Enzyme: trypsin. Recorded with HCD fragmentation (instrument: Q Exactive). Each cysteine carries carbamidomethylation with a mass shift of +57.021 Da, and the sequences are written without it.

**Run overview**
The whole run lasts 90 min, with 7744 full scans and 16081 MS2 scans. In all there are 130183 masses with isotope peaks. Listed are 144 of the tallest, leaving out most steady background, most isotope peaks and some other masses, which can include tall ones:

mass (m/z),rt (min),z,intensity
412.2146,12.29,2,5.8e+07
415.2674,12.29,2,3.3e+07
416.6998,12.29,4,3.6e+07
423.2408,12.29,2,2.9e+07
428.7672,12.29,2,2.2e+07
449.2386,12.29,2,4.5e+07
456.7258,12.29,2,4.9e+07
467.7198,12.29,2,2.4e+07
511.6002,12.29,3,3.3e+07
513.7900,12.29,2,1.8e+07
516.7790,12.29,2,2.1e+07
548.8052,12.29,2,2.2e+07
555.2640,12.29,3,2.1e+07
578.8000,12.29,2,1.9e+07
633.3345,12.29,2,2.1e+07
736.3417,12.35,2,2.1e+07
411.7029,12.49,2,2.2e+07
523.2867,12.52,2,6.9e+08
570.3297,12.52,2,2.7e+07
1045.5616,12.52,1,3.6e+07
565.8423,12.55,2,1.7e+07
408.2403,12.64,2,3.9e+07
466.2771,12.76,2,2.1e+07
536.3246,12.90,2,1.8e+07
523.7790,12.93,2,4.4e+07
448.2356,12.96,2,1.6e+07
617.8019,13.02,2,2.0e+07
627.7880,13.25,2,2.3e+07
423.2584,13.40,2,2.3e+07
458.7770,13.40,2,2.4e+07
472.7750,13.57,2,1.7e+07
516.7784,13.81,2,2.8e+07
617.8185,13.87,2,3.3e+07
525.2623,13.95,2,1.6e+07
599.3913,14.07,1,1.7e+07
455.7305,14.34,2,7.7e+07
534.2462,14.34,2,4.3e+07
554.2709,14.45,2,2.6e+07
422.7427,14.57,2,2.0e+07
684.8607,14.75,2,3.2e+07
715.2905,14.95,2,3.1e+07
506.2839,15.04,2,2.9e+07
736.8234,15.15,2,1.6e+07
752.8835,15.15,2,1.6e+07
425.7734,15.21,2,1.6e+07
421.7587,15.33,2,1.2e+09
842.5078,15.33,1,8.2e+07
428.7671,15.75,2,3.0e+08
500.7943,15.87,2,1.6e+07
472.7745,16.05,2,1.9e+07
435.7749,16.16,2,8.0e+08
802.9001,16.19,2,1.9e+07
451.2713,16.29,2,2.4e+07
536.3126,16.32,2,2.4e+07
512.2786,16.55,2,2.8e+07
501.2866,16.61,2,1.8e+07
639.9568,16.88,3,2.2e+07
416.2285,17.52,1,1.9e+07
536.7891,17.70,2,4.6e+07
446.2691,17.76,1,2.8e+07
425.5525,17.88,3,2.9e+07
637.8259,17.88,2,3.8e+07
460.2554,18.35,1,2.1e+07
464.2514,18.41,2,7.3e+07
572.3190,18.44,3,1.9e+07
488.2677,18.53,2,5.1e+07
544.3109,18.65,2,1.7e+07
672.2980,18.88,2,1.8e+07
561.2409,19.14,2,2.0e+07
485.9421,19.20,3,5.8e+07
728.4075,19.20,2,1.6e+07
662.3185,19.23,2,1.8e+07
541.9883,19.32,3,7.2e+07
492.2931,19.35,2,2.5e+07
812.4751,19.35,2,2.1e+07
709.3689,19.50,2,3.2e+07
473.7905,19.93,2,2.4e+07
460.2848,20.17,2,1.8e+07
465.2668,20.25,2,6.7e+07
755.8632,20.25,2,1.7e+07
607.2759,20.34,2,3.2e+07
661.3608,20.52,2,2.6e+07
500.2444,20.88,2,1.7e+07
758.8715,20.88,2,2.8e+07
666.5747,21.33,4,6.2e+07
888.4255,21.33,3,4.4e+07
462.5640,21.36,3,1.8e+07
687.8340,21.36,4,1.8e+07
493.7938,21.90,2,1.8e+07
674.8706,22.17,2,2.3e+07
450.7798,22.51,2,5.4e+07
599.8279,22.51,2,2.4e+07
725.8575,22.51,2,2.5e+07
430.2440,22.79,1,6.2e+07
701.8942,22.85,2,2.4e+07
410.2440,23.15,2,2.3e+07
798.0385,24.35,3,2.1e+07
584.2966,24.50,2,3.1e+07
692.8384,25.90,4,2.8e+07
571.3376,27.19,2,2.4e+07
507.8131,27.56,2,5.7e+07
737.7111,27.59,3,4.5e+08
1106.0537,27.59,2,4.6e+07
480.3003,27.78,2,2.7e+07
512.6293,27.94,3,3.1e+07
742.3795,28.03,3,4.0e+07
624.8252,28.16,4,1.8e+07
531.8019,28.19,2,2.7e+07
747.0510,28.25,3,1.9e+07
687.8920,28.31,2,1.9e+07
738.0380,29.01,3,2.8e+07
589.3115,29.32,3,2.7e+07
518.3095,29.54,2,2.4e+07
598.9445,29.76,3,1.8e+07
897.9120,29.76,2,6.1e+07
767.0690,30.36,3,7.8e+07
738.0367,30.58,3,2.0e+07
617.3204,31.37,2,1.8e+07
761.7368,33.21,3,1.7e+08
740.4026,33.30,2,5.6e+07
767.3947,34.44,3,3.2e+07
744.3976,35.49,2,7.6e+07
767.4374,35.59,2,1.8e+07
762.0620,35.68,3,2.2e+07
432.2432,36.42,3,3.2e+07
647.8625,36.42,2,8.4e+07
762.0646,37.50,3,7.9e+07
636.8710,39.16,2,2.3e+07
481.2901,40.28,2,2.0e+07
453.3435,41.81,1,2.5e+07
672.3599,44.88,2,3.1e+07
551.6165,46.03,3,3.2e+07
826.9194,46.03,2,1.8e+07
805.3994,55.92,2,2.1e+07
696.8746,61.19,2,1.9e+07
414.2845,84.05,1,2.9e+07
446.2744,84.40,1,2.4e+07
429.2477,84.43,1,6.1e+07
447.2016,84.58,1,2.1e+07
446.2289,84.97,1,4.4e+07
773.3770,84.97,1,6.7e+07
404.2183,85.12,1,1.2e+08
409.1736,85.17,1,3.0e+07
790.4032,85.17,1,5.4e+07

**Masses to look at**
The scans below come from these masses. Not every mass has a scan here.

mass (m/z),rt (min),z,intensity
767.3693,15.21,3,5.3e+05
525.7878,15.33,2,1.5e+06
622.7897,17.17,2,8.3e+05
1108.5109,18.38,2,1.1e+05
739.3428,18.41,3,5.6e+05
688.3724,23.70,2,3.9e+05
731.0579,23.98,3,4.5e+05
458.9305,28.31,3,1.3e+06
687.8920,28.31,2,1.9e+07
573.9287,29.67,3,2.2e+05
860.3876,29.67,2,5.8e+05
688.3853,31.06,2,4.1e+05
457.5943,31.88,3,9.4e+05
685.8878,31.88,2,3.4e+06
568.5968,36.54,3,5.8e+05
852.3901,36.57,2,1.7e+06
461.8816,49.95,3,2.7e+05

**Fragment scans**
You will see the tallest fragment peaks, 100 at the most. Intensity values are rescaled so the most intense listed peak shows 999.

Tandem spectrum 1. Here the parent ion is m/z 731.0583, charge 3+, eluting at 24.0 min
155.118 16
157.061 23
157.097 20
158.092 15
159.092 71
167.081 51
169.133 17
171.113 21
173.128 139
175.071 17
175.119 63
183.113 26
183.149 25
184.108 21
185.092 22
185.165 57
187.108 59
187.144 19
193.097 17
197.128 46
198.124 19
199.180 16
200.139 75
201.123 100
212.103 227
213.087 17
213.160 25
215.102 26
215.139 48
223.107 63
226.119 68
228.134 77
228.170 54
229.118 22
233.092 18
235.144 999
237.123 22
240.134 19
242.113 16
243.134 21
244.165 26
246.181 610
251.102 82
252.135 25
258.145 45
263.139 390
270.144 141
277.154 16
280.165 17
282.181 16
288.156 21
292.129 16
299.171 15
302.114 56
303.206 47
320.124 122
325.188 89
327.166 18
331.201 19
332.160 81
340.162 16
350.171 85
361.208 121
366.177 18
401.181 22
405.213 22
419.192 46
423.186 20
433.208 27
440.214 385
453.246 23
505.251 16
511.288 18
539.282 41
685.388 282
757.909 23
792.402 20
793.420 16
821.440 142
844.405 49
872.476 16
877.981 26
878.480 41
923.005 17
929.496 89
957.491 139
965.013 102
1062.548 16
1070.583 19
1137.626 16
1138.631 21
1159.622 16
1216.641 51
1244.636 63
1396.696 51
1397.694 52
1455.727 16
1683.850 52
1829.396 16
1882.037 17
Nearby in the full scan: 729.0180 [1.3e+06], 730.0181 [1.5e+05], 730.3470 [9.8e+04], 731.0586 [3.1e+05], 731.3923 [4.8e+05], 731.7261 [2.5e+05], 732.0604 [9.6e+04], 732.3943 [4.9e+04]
Sequence: VYSSLGAGYRPQNIPNLDVK
Confidence in the match: 0.90
Other contenders: none close
Peak labels:
int SS-18: 157.06
int LG: 171.11
int SL-28: 173.13
int SS: 175.07
int SL-18: 183.11
int PN-28: 184.11
int DV-28: 187.11
int PQ-28: 198.12
int NI-28: 200.14
int SL: 201.12
int PN: 212.10
int DV: 215.10
int YS-28: 223.11
int PQ: 226.12
int NI: 228.13
y2-18: 228.17
int LD: 229.12
int YS-18: 233.09
a2: 235.14
int SLG-18: 240.13
y2: 246.18
int YS: 251.10
int SLG: 258.15
b2: 263.14
int SSL-18: 270.14
int SSL: 288.16
int AGY: 292.13
int LGAG: 299.17
int NIP: 325.19
b3-18: 332.16
int PQN: 340.16
b3: 350.17
y3: 361.21
b4-18: 419.19
int PNLD: 440.21
int PQNI: 453.25
int PNLDV: 539.28
y6: 685.39
y15^2+: 821.44
y16^2+: 877.98
y16^2+ iso1: 878.48
y18^2+: 965.01
y10: 1137.63
y10 iso1: 1138.63

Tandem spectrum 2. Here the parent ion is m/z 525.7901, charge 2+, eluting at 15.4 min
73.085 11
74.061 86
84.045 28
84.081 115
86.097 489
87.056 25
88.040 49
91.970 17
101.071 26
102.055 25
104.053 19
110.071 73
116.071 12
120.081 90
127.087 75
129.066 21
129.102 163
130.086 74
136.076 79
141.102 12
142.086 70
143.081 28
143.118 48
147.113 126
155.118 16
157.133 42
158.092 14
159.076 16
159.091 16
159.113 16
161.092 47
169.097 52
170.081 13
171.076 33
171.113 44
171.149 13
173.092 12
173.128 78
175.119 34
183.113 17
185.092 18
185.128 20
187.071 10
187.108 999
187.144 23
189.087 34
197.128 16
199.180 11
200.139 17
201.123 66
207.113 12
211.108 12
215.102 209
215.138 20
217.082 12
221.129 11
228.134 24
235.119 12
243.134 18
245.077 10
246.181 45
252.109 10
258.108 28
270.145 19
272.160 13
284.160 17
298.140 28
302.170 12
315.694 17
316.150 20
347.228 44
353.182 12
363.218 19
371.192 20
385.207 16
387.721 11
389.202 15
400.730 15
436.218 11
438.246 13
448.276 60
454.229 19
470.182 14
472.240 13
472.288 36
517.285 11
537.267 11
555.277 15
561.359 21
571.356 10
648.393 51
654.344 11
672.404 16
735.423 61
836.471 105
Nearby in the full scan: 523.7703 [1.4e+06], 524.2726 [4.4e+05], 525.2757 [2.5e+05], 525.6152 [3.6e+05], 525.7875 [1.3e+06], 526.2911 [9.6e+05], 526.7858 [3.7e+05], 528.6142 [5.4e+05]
Sequence: DVTSSITTVK
Confidence in the match: 0.99
Other contenders: none close
Peak labels:
imm(T): 74.06
imm(K-17): 84.08
imm(L/I): 86.10
a1: 88.04
y1-18: 129.10
y1-17: 130.09
y1: 147.11
int TS-28: 161.09
int TS-18: 171.08
int VT-28: 173.13
int VT-18: 183.11
a2: 187.11
int IT-28: 187.14
int TS: 189.09
int IT-18: 197.13
int VT: 201.12
b2: 215.10
int IT: 215.14
y2: 246.18
int SIT-18: 284.16
b3-18: 298.14
int SIT: 302.17
y6-18^2+: 315.69
b3: 316.15
y3: 347.23
int TSSI: 389.20
y4: 448.28
y5: 561.36
y6: 648.39
y7: 735.42
y8: 836.47

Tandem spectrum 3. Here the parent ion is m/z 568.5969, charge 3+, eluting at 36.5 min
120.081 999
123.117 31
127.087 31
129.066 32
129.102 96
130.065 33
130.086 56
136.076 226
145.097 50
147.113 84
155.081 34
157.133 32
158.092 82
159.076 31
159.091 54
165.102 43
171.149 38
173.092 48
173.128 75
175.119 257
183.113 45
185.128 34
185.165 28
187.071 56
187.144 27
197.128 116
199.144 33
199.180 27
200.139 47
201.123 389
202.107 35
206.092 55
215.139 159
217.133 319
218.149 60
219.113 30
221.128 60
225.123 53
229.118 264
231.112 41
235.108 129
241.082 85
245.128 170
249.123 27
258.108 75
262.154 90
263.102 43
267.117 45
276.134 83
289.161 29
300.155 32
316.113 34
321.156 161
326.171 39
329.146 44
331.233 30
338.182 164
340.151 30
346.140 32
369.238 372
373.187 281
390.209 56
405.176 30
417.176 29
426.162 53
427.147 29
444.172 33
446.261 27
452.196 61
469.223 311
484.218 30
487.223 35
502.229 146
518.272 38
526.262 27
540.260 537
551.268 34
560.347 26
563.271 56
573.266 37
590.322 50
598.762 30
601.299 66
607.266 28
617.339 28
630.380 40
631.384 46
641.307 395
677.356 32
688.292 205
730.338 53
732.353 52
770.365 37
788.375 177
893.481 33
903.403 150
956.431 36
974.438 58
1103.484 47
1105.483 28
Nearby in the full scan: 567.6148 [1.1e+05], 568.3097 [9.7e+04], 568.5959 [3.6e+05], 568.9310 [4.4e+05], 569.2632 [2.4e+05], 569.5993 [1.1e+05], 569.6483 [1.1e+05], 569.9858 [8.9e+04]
Sequence: VEPFQEADFTAMYR
Confidence in the match: 0.99
Other contenders: none close
Peak labels:
imm(F): 120.08
imm(Y): 136.08
int TA-28: 145.10
int TA-18: 155.08
y1-17: 158.09
int AD-28: 159.08
int TA: 173.09
y1: 175.12
int AD: 187.07
a2: 201.12
int PF-28: 217.13
int FT-28: 221.13
b2: 229.12
int FT-18: 231.11
int DF-28: 235.11
int PF: 245.13
int FT: 249.12
int QE: 258.11
int DF: 263.10
int FQ: 276.13
int EAD: 316.11
y5^2+: 321.16
b3: 326.17
int QEA: 329.15
y2: 338.18
int PFQ: 373.19
int FQE: 405.18
int QEAD: 444.17
y3-17: 452.20
y3: 469.22
int EPFQ: 502.23
y4: 540.26
int PFQEA: 573.27
b5: 601.30
y10-18^2+: 607.27
y5: 641.31
int PFQEAD: 688.29
b6: 730.34
y6-18: 770.37
y6: 788.38
y7: 903.40
y8-18: 956.43
y8: 974.44
y9: 1103.48

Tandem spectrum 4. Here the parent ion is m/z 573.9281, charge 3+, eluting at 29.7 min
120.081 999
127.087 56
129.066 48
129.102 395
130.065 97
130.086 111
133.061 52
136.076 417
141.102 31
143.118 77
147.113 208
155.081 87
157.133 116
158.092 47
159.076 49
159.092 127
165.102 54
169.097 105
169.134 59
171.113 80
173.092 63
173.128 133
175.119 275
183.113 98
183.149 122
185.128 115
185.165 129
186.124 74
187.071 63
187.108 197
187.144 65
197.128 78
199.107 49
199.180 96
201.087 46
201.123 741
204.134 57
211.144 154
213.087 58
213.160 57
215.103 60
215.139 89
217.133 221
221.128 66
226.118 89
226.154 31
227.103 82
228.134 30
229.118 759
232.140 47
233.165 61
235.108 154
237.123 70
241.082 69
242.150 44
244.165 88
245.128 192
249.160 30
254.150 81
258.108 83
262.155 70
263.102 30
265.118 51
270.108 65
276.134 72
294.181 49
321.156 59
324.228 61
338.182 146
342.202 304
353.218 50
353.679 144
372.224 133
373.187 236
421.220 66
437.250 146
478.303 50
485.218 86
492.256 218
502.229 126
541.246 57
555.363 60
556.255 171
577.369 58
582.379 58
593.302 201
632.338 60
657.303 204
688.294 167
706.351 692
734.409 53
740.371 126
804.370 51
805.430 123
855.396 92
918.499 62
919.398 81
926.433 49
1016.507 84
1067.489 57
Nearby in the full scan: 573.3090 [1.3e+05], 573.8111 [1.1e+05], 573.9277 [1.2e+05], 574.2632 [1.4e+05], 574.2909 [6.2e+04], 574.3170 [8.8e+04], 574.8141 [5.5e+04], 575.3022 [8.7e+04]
Relative to scan 3, this peptide measures about 15.99 Da heavier. Recurring here: that scan's b2, y1 and y2. Shifted by that mass: scan 3's y3 to 485.22, y4 to 556.26, y5 to 657.30, y6 to 804.37, y7 to 919.40.
Sequence: VEPFQEADFTAM(ox)YR
Confidence in the match: 0.99
Other contenders: none close
Peak labels:
imm(F): 120.08
imm(Y): 136.08
y1-17: 158.09
y1: 175.12
a2: 201.12
b2: 229.12
y2-17: 321.16
y2: 338.18
int PFQ: 373.19
y3-64: 421.22
y3: 485.22
y4-64: 492.26
int EPFQ: 502.23
y4: 556.26
y5-64: 593.30
y5: 657.30
int PFQEAD: 688.29
y6-64: 740.37
y6: 804.37
y7-64: 855.40
y7: 919.40
y8-64: 926.43
Probable second peptide in the scan: DLIVPGDVYR (2+, m/z 573.81): b3 342.20, y3 437.25, y6 706.35, y8 918.50

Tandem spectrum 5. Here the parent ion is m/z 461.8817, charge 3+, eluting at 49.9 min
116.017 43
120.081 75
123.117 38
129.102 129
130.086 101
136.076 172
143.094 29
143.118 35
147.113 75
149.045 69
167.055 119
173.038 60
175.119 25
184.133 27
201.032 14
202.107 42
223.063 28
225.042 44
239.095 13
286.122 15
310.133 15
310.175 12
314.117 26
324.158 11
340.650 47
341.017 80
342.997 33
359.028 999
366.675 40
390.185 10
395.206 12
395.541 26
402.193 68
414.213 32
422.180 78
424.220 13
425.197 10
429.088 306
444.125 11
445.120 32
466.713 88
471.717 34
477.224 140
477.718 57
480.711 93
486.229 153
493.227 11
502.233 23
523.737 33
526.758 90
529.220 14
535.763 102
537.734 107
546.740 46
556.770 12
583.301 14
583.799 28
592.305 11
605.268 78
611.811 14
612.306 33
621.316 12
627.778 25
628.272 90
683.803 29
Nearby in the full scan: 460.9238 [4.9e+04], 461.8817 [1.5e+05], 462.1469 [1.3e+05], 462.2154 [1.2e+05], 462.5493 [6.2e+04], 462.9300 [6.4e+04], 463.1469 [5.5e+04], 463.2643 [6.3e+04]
Sequence: unknown

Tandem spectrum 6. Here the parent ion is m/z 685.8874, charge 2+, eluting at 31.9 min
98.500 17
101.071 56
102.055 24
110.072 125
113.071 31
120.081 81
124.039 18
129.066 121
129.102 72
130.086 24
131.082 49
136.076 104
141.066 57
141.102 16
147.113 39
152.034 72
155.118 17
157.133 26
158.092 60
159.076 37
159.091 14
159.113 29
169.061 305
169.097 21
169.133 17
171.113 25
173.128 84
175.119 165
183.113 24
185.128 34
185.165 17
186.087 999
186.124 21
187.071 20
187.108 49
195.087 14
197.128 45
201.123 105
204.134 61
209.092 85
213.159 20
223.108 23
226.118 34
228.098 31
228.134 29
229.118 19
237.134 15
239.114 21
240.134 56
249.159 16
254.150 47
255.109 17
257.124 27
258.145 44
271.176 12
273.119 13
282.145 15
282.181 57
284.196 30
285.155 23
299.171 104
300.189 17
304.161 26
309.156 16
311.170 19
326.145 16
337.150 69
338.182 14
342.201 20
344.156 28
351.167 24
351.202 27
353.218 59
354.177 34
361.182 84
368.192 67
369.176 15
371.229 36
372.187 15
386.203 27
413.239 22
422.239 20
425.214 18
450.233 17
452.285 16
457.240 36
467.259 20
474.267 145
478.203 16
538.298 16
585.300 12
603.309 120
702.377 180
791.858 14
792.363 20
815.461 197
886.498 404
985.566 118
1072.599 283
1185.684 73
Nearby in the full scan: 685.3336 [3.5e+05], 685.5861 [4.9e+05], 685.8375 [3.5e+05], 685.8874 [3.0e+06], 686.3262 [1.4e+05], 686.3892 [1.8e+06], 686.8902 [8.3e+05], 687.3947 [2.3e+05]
Sequence: GQISVALVELGER
Confidence in the match: 0.99
Other contenders: none close
Peak labels:
imm(Q): 101.07
imm(E): 102.06
int AL-28: 157.13
a2: 158.09
int GE-28: 159.08
int SV-28: 159.11
b2-17: 169.06
int SV-18: 169.10
int VA: 171.11
int IS-28: 173.13
y1: 175.12
int IS-18: 183.11
int AL: 185.13
int LV-28: 185.17
b2: 186.09
int GE: 187.07
int SV: 187.11
int IS: 201.12
int LV: 213.16
int VE: 229.12
int SVA-18: 240.13
int SVA: 258.15
a3: 271.18
b3-17: 282.15
int ISV-18: 282.18
int VAL: 284.20
b3: 299.17
int ISV: 300.19
y2: 304.16
int LVE: 342.20
y3-17: 344.16
y3: 361.18
b4-18: 368.19
b4-17: 369.18
int ISVA: 371.23
b4: 386.20
int ALVE: 413.24
y4-17: 457.24
b5-18: 467.26
y4: 474.27
b6-18: 538.30
y5-18: 585.30
y5: 603.31
y6: 702.38
y7: 815.46
y8: 886.50
y9: 985.57
y10: 1072.60
y11: 1185.68

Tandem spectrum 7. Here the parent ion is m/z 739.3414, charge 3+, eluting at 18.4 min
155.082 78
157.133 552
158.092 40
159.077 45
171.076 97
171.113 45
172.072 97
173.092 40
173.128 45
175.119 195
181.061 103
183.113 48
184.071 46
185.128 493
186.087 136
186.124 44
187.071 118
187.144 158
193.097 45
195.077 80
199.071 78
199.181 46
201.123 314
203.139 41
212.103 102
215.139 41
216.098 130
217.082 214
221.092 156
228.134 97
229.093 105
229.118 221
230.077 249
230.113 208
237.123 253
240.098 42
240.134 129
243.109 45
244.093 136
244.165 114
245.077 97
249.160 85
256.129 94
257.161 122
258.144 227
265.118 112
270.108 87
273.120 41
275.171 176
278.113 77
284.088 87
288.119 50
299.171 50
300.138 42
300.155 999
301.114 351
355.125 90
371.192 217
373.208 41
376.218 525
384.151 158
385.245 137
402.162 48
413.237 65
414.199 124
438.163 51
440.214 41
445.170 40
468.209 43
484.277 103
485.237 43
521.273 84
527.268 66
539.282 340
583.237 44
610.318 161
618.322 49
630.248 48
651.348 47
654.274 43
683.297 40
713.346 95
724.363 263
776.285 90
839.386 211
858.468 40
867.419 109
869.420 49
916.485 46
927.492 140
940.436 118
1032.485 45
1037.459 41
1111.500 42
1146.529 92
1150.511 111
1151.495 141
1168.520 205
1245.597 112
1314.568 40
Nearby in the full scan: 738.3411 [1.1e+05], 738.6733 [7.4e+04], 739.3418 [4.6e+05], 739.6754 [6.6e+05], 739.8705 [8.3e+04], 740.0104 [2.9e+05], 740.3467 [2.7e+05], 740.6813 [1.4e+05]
Sequence: IADLANDATYGGNTDNAYTQK
Confidence in the match: 0.99
Other contenders: none close
Peak labels:
int AT-18: 155.08
a2: 157.13
int AN-28: 158.09
int AD-28: 159.08
int GN: 172.07
int AT: 173.09
b2: 185.13
int AN: 186.09
int AD: 187.07
int YG-28: 193.10
int TD-18: 199.07
int DL-28: 201.12
int TQ-18: 212.10
int NT: 216.10
int TD: 217.08
int YG: 221.09
int GGN: 229.09
int DL: 229.12
int ND: 230.08
int TQ: 230.11
int TY-28: 237.12
y2-18: 257.16
y2-17: 258.14
int TY: 265.12
int DAT-18: 270.11
int GNT: 273.12
y2: 275.17
int YGG: 278.11
int DAT: 288.12
int LAN: 299.17
b3: 300.16
int AND: 301.11
int ADLA: 371.19
y3: 376.22
a4: 385.25
int NDAT: 402.16
b4: 413.24
int DLAN: 414.20
int NTDN: 445.17
b5: 484.28
y4-18: 521.27
y4: 539.28
y5: 610.32
b7: 713.35
y6: 724.36
y7: 839.39
b9-18: 867.42
y8: 940.44
y9-17: 1037.46
y10: 1111.50
y11-18: 1150.51
y11-17: 1151.50
y11: 1168.52
y12-17: 1314.57

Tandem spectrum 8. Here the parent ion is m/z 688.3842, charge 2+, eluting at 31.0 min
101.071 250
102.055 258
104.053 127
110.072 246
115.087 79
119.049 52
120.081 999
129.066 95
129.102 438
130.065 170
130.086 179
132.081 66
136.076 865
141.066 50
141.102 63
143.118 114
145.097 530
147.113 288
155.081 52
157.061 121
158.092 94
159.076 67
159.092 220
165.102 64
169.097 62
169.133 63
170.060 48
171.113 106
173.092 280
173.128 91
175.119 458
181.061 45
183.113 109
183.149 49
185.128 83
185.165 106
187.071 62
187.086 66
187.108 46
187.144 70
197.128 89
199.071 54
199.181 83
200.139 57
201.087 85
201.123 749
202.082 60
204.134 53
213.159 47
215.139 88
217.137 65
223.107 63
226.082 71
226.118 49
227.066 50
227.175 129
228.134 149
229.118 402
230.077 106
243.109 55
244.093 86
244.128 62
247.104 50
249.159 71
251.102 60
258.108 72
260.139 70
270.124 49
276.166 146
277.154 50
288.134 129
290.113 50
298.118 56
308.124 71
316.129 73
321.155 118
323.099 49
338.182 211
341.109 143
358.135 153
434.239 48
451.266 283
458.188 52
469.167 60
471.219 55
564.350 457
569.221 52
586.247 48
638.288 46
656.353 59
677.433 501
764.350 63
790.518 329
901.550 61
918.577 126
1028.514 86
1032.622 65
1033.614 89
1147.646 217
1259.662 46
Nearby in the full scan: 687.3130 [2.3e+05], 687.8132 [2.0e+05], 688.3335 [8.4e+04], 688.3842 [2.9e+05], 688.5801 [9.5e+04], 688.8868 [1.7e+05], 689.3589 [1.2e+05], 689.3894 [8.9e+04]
Sequence: VEN(deam)NQLIILYR
Confidence in the match: 0.60
Other contenders: VENN(deam)QLIILYR 0.40
Too few site-determining ions to place the modification firmly.
Peak labels for the first candidate:
imm(Q): 101.07
imm(E): 102.06
imm(Y): 136.08
y1-17: 158.09
y1: 175.12
a2: 201.12
b2: 229.12
y2-17: 321.16
y2: 338.18
int N(deam)NQ: 358.14
y3-17: 434.24
y3: 451.27
b4: 458.19
int N(deam)NQL: 471.22
y4: 564.35
b5-17: 569.22
b5: 586.25
y5: 677.43
y6: 790.52
y7-17: 901.55
y7: 918.58
y8: 1032.62
y9: 1147.65
y10-17: 1259.66

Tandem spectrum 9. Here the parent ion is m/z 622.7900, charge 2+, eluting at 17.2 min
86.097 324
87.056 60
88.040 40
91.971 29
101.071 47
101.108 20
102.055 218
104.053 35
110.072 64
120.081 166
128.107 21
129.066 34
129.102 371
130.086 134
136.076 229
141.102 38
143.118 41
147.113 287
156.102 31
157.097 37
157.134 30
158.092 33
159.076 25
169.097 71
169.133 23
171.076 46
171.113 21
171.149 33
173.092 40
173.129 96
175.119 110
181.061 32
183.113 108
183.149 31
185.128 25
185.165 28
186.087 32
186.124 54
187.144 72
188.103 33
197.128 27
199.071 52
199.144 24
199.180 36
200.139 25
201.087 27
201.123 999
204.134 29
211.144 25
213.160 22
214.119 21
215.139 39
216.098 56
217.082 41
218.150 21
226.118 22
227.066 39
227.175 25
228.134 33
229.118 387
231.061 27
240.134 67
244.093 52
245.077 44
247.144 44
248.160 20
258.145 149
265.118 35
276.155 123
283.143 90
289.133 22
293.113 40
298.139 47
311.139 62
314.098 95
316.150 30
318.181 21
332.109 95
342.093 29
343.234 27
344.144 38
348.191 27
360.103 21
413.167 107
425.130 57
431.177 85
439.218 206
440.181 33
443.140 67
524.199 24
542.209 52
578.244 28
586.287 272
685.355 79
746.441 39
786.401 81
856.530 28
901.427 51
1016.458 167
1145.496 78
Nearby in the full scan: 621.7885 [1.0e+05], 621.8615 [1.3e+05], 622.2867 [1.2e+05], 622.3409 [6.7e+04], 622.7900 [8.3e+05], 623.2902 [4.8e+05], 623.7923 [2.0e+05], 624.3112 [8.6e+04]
Sequence: VEDDTVFYEK
Confidence in the match: 0.99
Other contenders: none close
Peak labels:
imm(D): 88.04
imm(K): 101.11
imm(E): 102.06
imm(F): 120.08
y1-18: 129.10
y1-17: 130.09
imm(Y): 136.08
y1: 147.11
int DT-18: 199.07
a2: 201.12
int DT: 217.08
int ED-18: 227.07
b2: 229.12
int DD: 231.06
int ED: 245.08
int VF: 247.14
y2-18: 258.15
int YE-28: 265.12
y2: 276.16
int FY-28: 283.14
int YE: 293.11
int FY: 311.14
int DDT-18: 314.10
a3: 316.15
int DDT: 332.11
int EDD-18: 342.09
b3: 344.14
int TVF: 348.19
int EDD: 360.10
int DDTV: 431.18
y3: 439.22
int FYE: 440.18
b5-18: 542.21
y4: 586.29
y5: 685.36
y6: 786.40
y7: 901.43
y8: 1016.46
y9: 1145.50

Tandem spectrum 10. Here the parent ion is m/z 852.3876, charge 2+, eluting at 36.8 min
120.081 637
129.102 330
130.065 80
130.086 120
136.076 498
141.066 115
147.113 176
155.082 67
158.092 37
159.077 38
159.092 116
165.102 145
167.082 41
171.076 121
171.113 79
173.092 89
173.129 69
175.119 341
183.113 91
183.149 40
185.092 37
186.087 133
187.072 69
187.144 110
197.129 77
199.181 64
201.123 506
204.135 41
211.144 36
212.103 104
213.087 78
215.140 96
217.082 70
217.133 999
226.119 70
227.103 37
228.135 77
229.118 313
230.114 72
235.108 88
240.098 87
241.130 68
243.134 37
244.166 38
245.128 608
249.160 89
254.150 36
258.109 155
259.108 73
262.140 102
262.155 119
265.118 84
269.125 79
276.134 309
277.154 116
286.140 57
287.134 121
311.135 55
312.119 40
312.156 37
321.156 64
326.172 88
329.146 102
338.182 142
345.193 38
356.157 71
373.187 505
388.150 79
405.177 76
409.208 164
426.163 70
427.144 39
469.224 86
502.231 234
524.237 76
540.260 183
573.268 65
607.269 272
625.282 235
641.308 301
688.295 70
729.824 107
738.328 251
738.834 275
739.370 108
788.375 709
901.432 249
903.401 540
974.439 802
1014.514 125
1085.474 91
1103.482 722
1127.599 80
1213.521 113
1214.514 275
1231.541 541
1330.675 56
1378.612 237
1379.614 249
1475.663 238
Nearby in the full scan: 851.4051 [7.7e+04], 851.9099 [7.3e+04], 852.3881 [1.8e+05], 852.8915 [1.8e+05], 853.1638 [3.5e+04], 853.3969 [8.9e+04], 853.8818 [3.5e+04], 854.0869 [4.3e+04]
Same neutral mass as scan 3, in a different charge state and at about the same time. The peaks in common include that scan's y2, y3, y4, y5, y6, y7, y8 and y9.
Sequence: VEPFQEADFTAMYR
Confidence in the match: 0.90
Other contenders: none close
Peak labels:
imm(F): 120.08
imm(Y): 136.08
int TA-18: 155.08
y1-17: 158.09
int AD-28: 159.08
int TA: 173.09
y1: 175.12
int AD: 187.07
a2: 201.12
int PF-28: 217.13
int EP: 227.10
b2: 229.12
int QE-28: 230.11
int QE-18: 240.10
int PF: 245.13
int QE: 258.11
int FQ: 276.13
int QEA-18: 311.14
y2-17: 321.16
b3: 326.17
int QEA: 329.15
y2: 338.18
int PFQ: 373.19
int FQE: 405.18
y3: 469.22
int EPFQ: 502.23
y4: 540.26
int PFQEA: 573.27
y10-18^2+: 607.27
y5: 641.31
int PFQEAD: 688.30
y12-17^2+: 729.82
y12^2+: 738.33
y12^2+ iso1: 738.83
y6: 788.38
y7: 903.40
y8: 974.44
y9-18: 1085.47
y9: 1103.48
y10-18: 1213.52
y10-17: 1214.51
y10: 1231.54
y11: 1378.61
y11 iso1: 1379.61
y12: 1475.66

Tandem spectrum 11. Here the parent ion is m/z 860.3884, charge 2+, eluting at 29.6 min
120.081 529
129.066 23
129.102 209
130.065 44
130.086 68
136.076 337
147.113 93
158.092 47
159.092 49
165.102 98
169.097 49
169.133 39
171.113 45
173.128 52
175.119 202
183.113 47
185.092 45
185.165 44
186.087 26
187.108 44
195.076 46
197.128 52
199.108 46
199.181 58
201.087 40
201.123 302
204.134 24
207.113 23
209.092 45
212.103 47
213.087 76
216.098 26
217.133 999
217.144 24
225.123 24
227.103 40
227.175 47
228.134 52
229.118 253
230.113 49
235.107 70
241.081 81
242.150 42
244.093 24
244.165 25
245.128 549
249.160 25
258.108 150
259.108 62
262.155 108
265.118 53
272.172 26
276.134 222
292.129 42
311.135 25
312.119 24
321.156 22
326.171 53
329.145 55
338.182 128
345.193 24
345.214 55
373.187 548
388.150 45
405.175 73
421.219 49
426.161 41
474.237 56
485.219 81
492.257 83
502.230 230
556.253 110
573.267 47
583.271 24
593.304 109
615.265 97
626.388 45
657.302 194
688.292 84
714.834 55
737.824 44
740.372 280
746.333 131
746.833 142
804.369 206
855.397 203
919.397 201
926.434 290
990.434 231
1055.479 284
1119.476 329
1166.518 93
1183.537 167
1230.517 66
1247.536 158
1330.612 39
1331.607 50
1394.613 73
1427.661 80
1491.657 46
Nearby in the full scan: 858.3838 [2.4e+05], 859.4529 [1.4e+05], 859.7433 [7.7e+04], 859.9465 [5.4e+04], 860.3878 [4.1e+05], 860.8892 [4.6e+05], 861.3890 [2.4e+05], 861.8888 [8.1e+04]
The same neutral mass as scan 4, in a different charge state and at about the same time. Shared peaks include scan 4's b2, y1, y2, y3, y4, y5, y6 and y7.
Sequence: VEPFQEADFTAM(ox)YR
Confidence in the match: 0.99
Other contenders: none close
Peak labels:
imm(F): 120.08
imm(Y): 136.08
y1-17: 158.09
y1: 175.12
a2: 201.12
b2: 229.12
int QEA-18: 311.14
y2-17: 321.16
b3: 326.17
int QEA: 329.15
y2: 338.18
int PFQ: 373.19
int FQE: 405.18
y3-64: 421.22
y3: 485.22
y4-64: 492.26
int EPFQ: 502.23
y4: 556.25
int PFQEA: 573.27
y5-64: 593.30
y10-18^2+: 615.27
y5: 657.30
int PFQEAD: 688.29
y12-17^2+: 737.82
y6-64: 740.37
y12^2+: 746.33
y12^2+ iso1: 746.83
y6: 804.37
y7-64: 855.40
y7: 919.40
y8-64: 926.43
y8: 990.43
y9-64: 1055.48
y9: 1119.48
y10-64: 1183.54
y10-17: 1230.52
y10: 1247.54
y11-64: 1330.61
y11-64 iso1: 1331.61
y11: 1394.61
y12-64: 1427.66
y12: 1491.66

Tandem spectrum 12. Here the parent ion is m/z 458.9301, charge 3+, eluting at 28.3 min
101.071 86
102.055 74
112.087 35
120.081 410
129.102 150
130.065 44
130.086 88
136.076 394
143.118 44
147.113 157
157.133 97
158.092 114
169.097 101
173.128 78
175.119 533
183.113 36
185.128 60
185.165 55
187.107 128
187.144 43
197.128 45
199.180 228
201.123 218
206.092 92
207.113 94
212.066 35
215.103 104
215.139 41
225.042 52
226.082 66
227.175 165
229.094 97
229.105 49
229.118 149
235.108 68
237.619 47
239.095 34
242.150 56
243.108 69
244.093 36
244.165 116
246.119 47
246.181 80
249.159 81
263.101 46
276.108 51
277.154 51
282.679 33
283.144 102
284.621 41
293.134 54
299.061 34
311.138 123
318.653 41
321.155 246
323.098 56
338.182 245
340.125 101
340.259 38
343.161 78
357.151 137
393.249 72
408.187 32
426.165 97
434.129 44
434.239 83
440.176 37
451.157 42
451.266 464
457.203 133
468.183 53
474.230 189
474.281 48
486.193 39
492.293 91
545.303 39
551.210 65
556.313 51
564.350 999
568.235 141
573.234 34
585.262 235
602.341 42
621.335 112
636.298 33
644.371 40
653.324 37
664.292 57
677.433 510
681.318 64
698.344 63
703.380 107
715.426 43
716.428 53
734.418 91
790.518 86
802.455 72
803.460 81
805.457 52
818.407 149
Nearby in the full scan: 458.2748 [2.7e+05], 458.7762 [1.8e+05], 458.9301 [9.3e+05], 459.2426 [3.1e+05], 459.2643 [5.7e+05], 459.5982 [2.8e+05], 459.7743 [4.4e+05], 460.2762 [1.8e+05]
Sequence: VENNQLIILYR
Confidence in the match: 0.99
Other contenders: none close
Peak labels:
imm(Q): 101.07
imm(E): 102.06
imm(R-17): 112.09
imm(Y): 136.08
y1-17: 158.09
y1: 175.12
int LI-28: 199.18
a2: 201.12
int EN-18: 226.08
int LI: 227.18
int NN: 229.09
b2: 229.12
int QL: 242.15
int NQ: 243.11
int EN: 244.09
int LY-28: 249.16
int LY: 277.15
y4^2+: 282.68
y2-17: 321.16
y2: 338.18
int LII: 340.26
b3: 343.16
int NNQ: 357.15
y3-17: 434.24
b4-17: 440.18
y3: 451.27
b4: 457.20
int ENNQ: 486.19
y4: 564.35
b5-17: 568.24
b5: 585.26
y5: 677.43
b6-17: 681.32
b6: 698.34
y6: 790.52
Probable second peptide in the scan: LAIEAVFR (2+, m/z 459.77): b2 185.13, y4 492.29, y5 621.34, y6 734.42, y7 805.46

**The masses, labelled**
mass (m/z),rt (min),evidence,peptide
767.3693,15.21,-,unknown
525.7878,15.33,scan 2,DVTSSITTVK
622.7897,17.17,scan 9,VEDDTVFYEK
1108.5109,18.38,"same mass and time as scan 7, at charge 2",IADLANDATYGGNTDNAYTQK
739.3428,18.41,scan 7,IADLANDATYGGNTDNAYTQK
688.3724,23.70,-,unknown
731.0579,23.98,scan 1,VYSSLGAGYRPQNIPNLDVK
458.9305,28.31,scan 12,VENNQLIILYR
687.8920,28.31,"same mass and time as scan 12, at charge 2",VENNQLIILYR
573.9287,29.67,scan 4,VEPFQEADFTAM(ox)YR
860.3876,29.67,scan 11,VEPFQEADFTAM(ox)YR
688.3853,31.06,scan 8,VEN(deam)NQLIILYR (site uncertain)
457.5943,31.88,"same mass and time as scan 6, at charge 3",GQISVALVELGER
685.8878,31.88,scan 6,GQISVALVELGER
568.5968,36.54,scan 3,VEPFQEADFTAMYR
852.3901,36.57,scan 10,VEPFQEADFTAMYR
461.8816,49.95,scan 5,unknown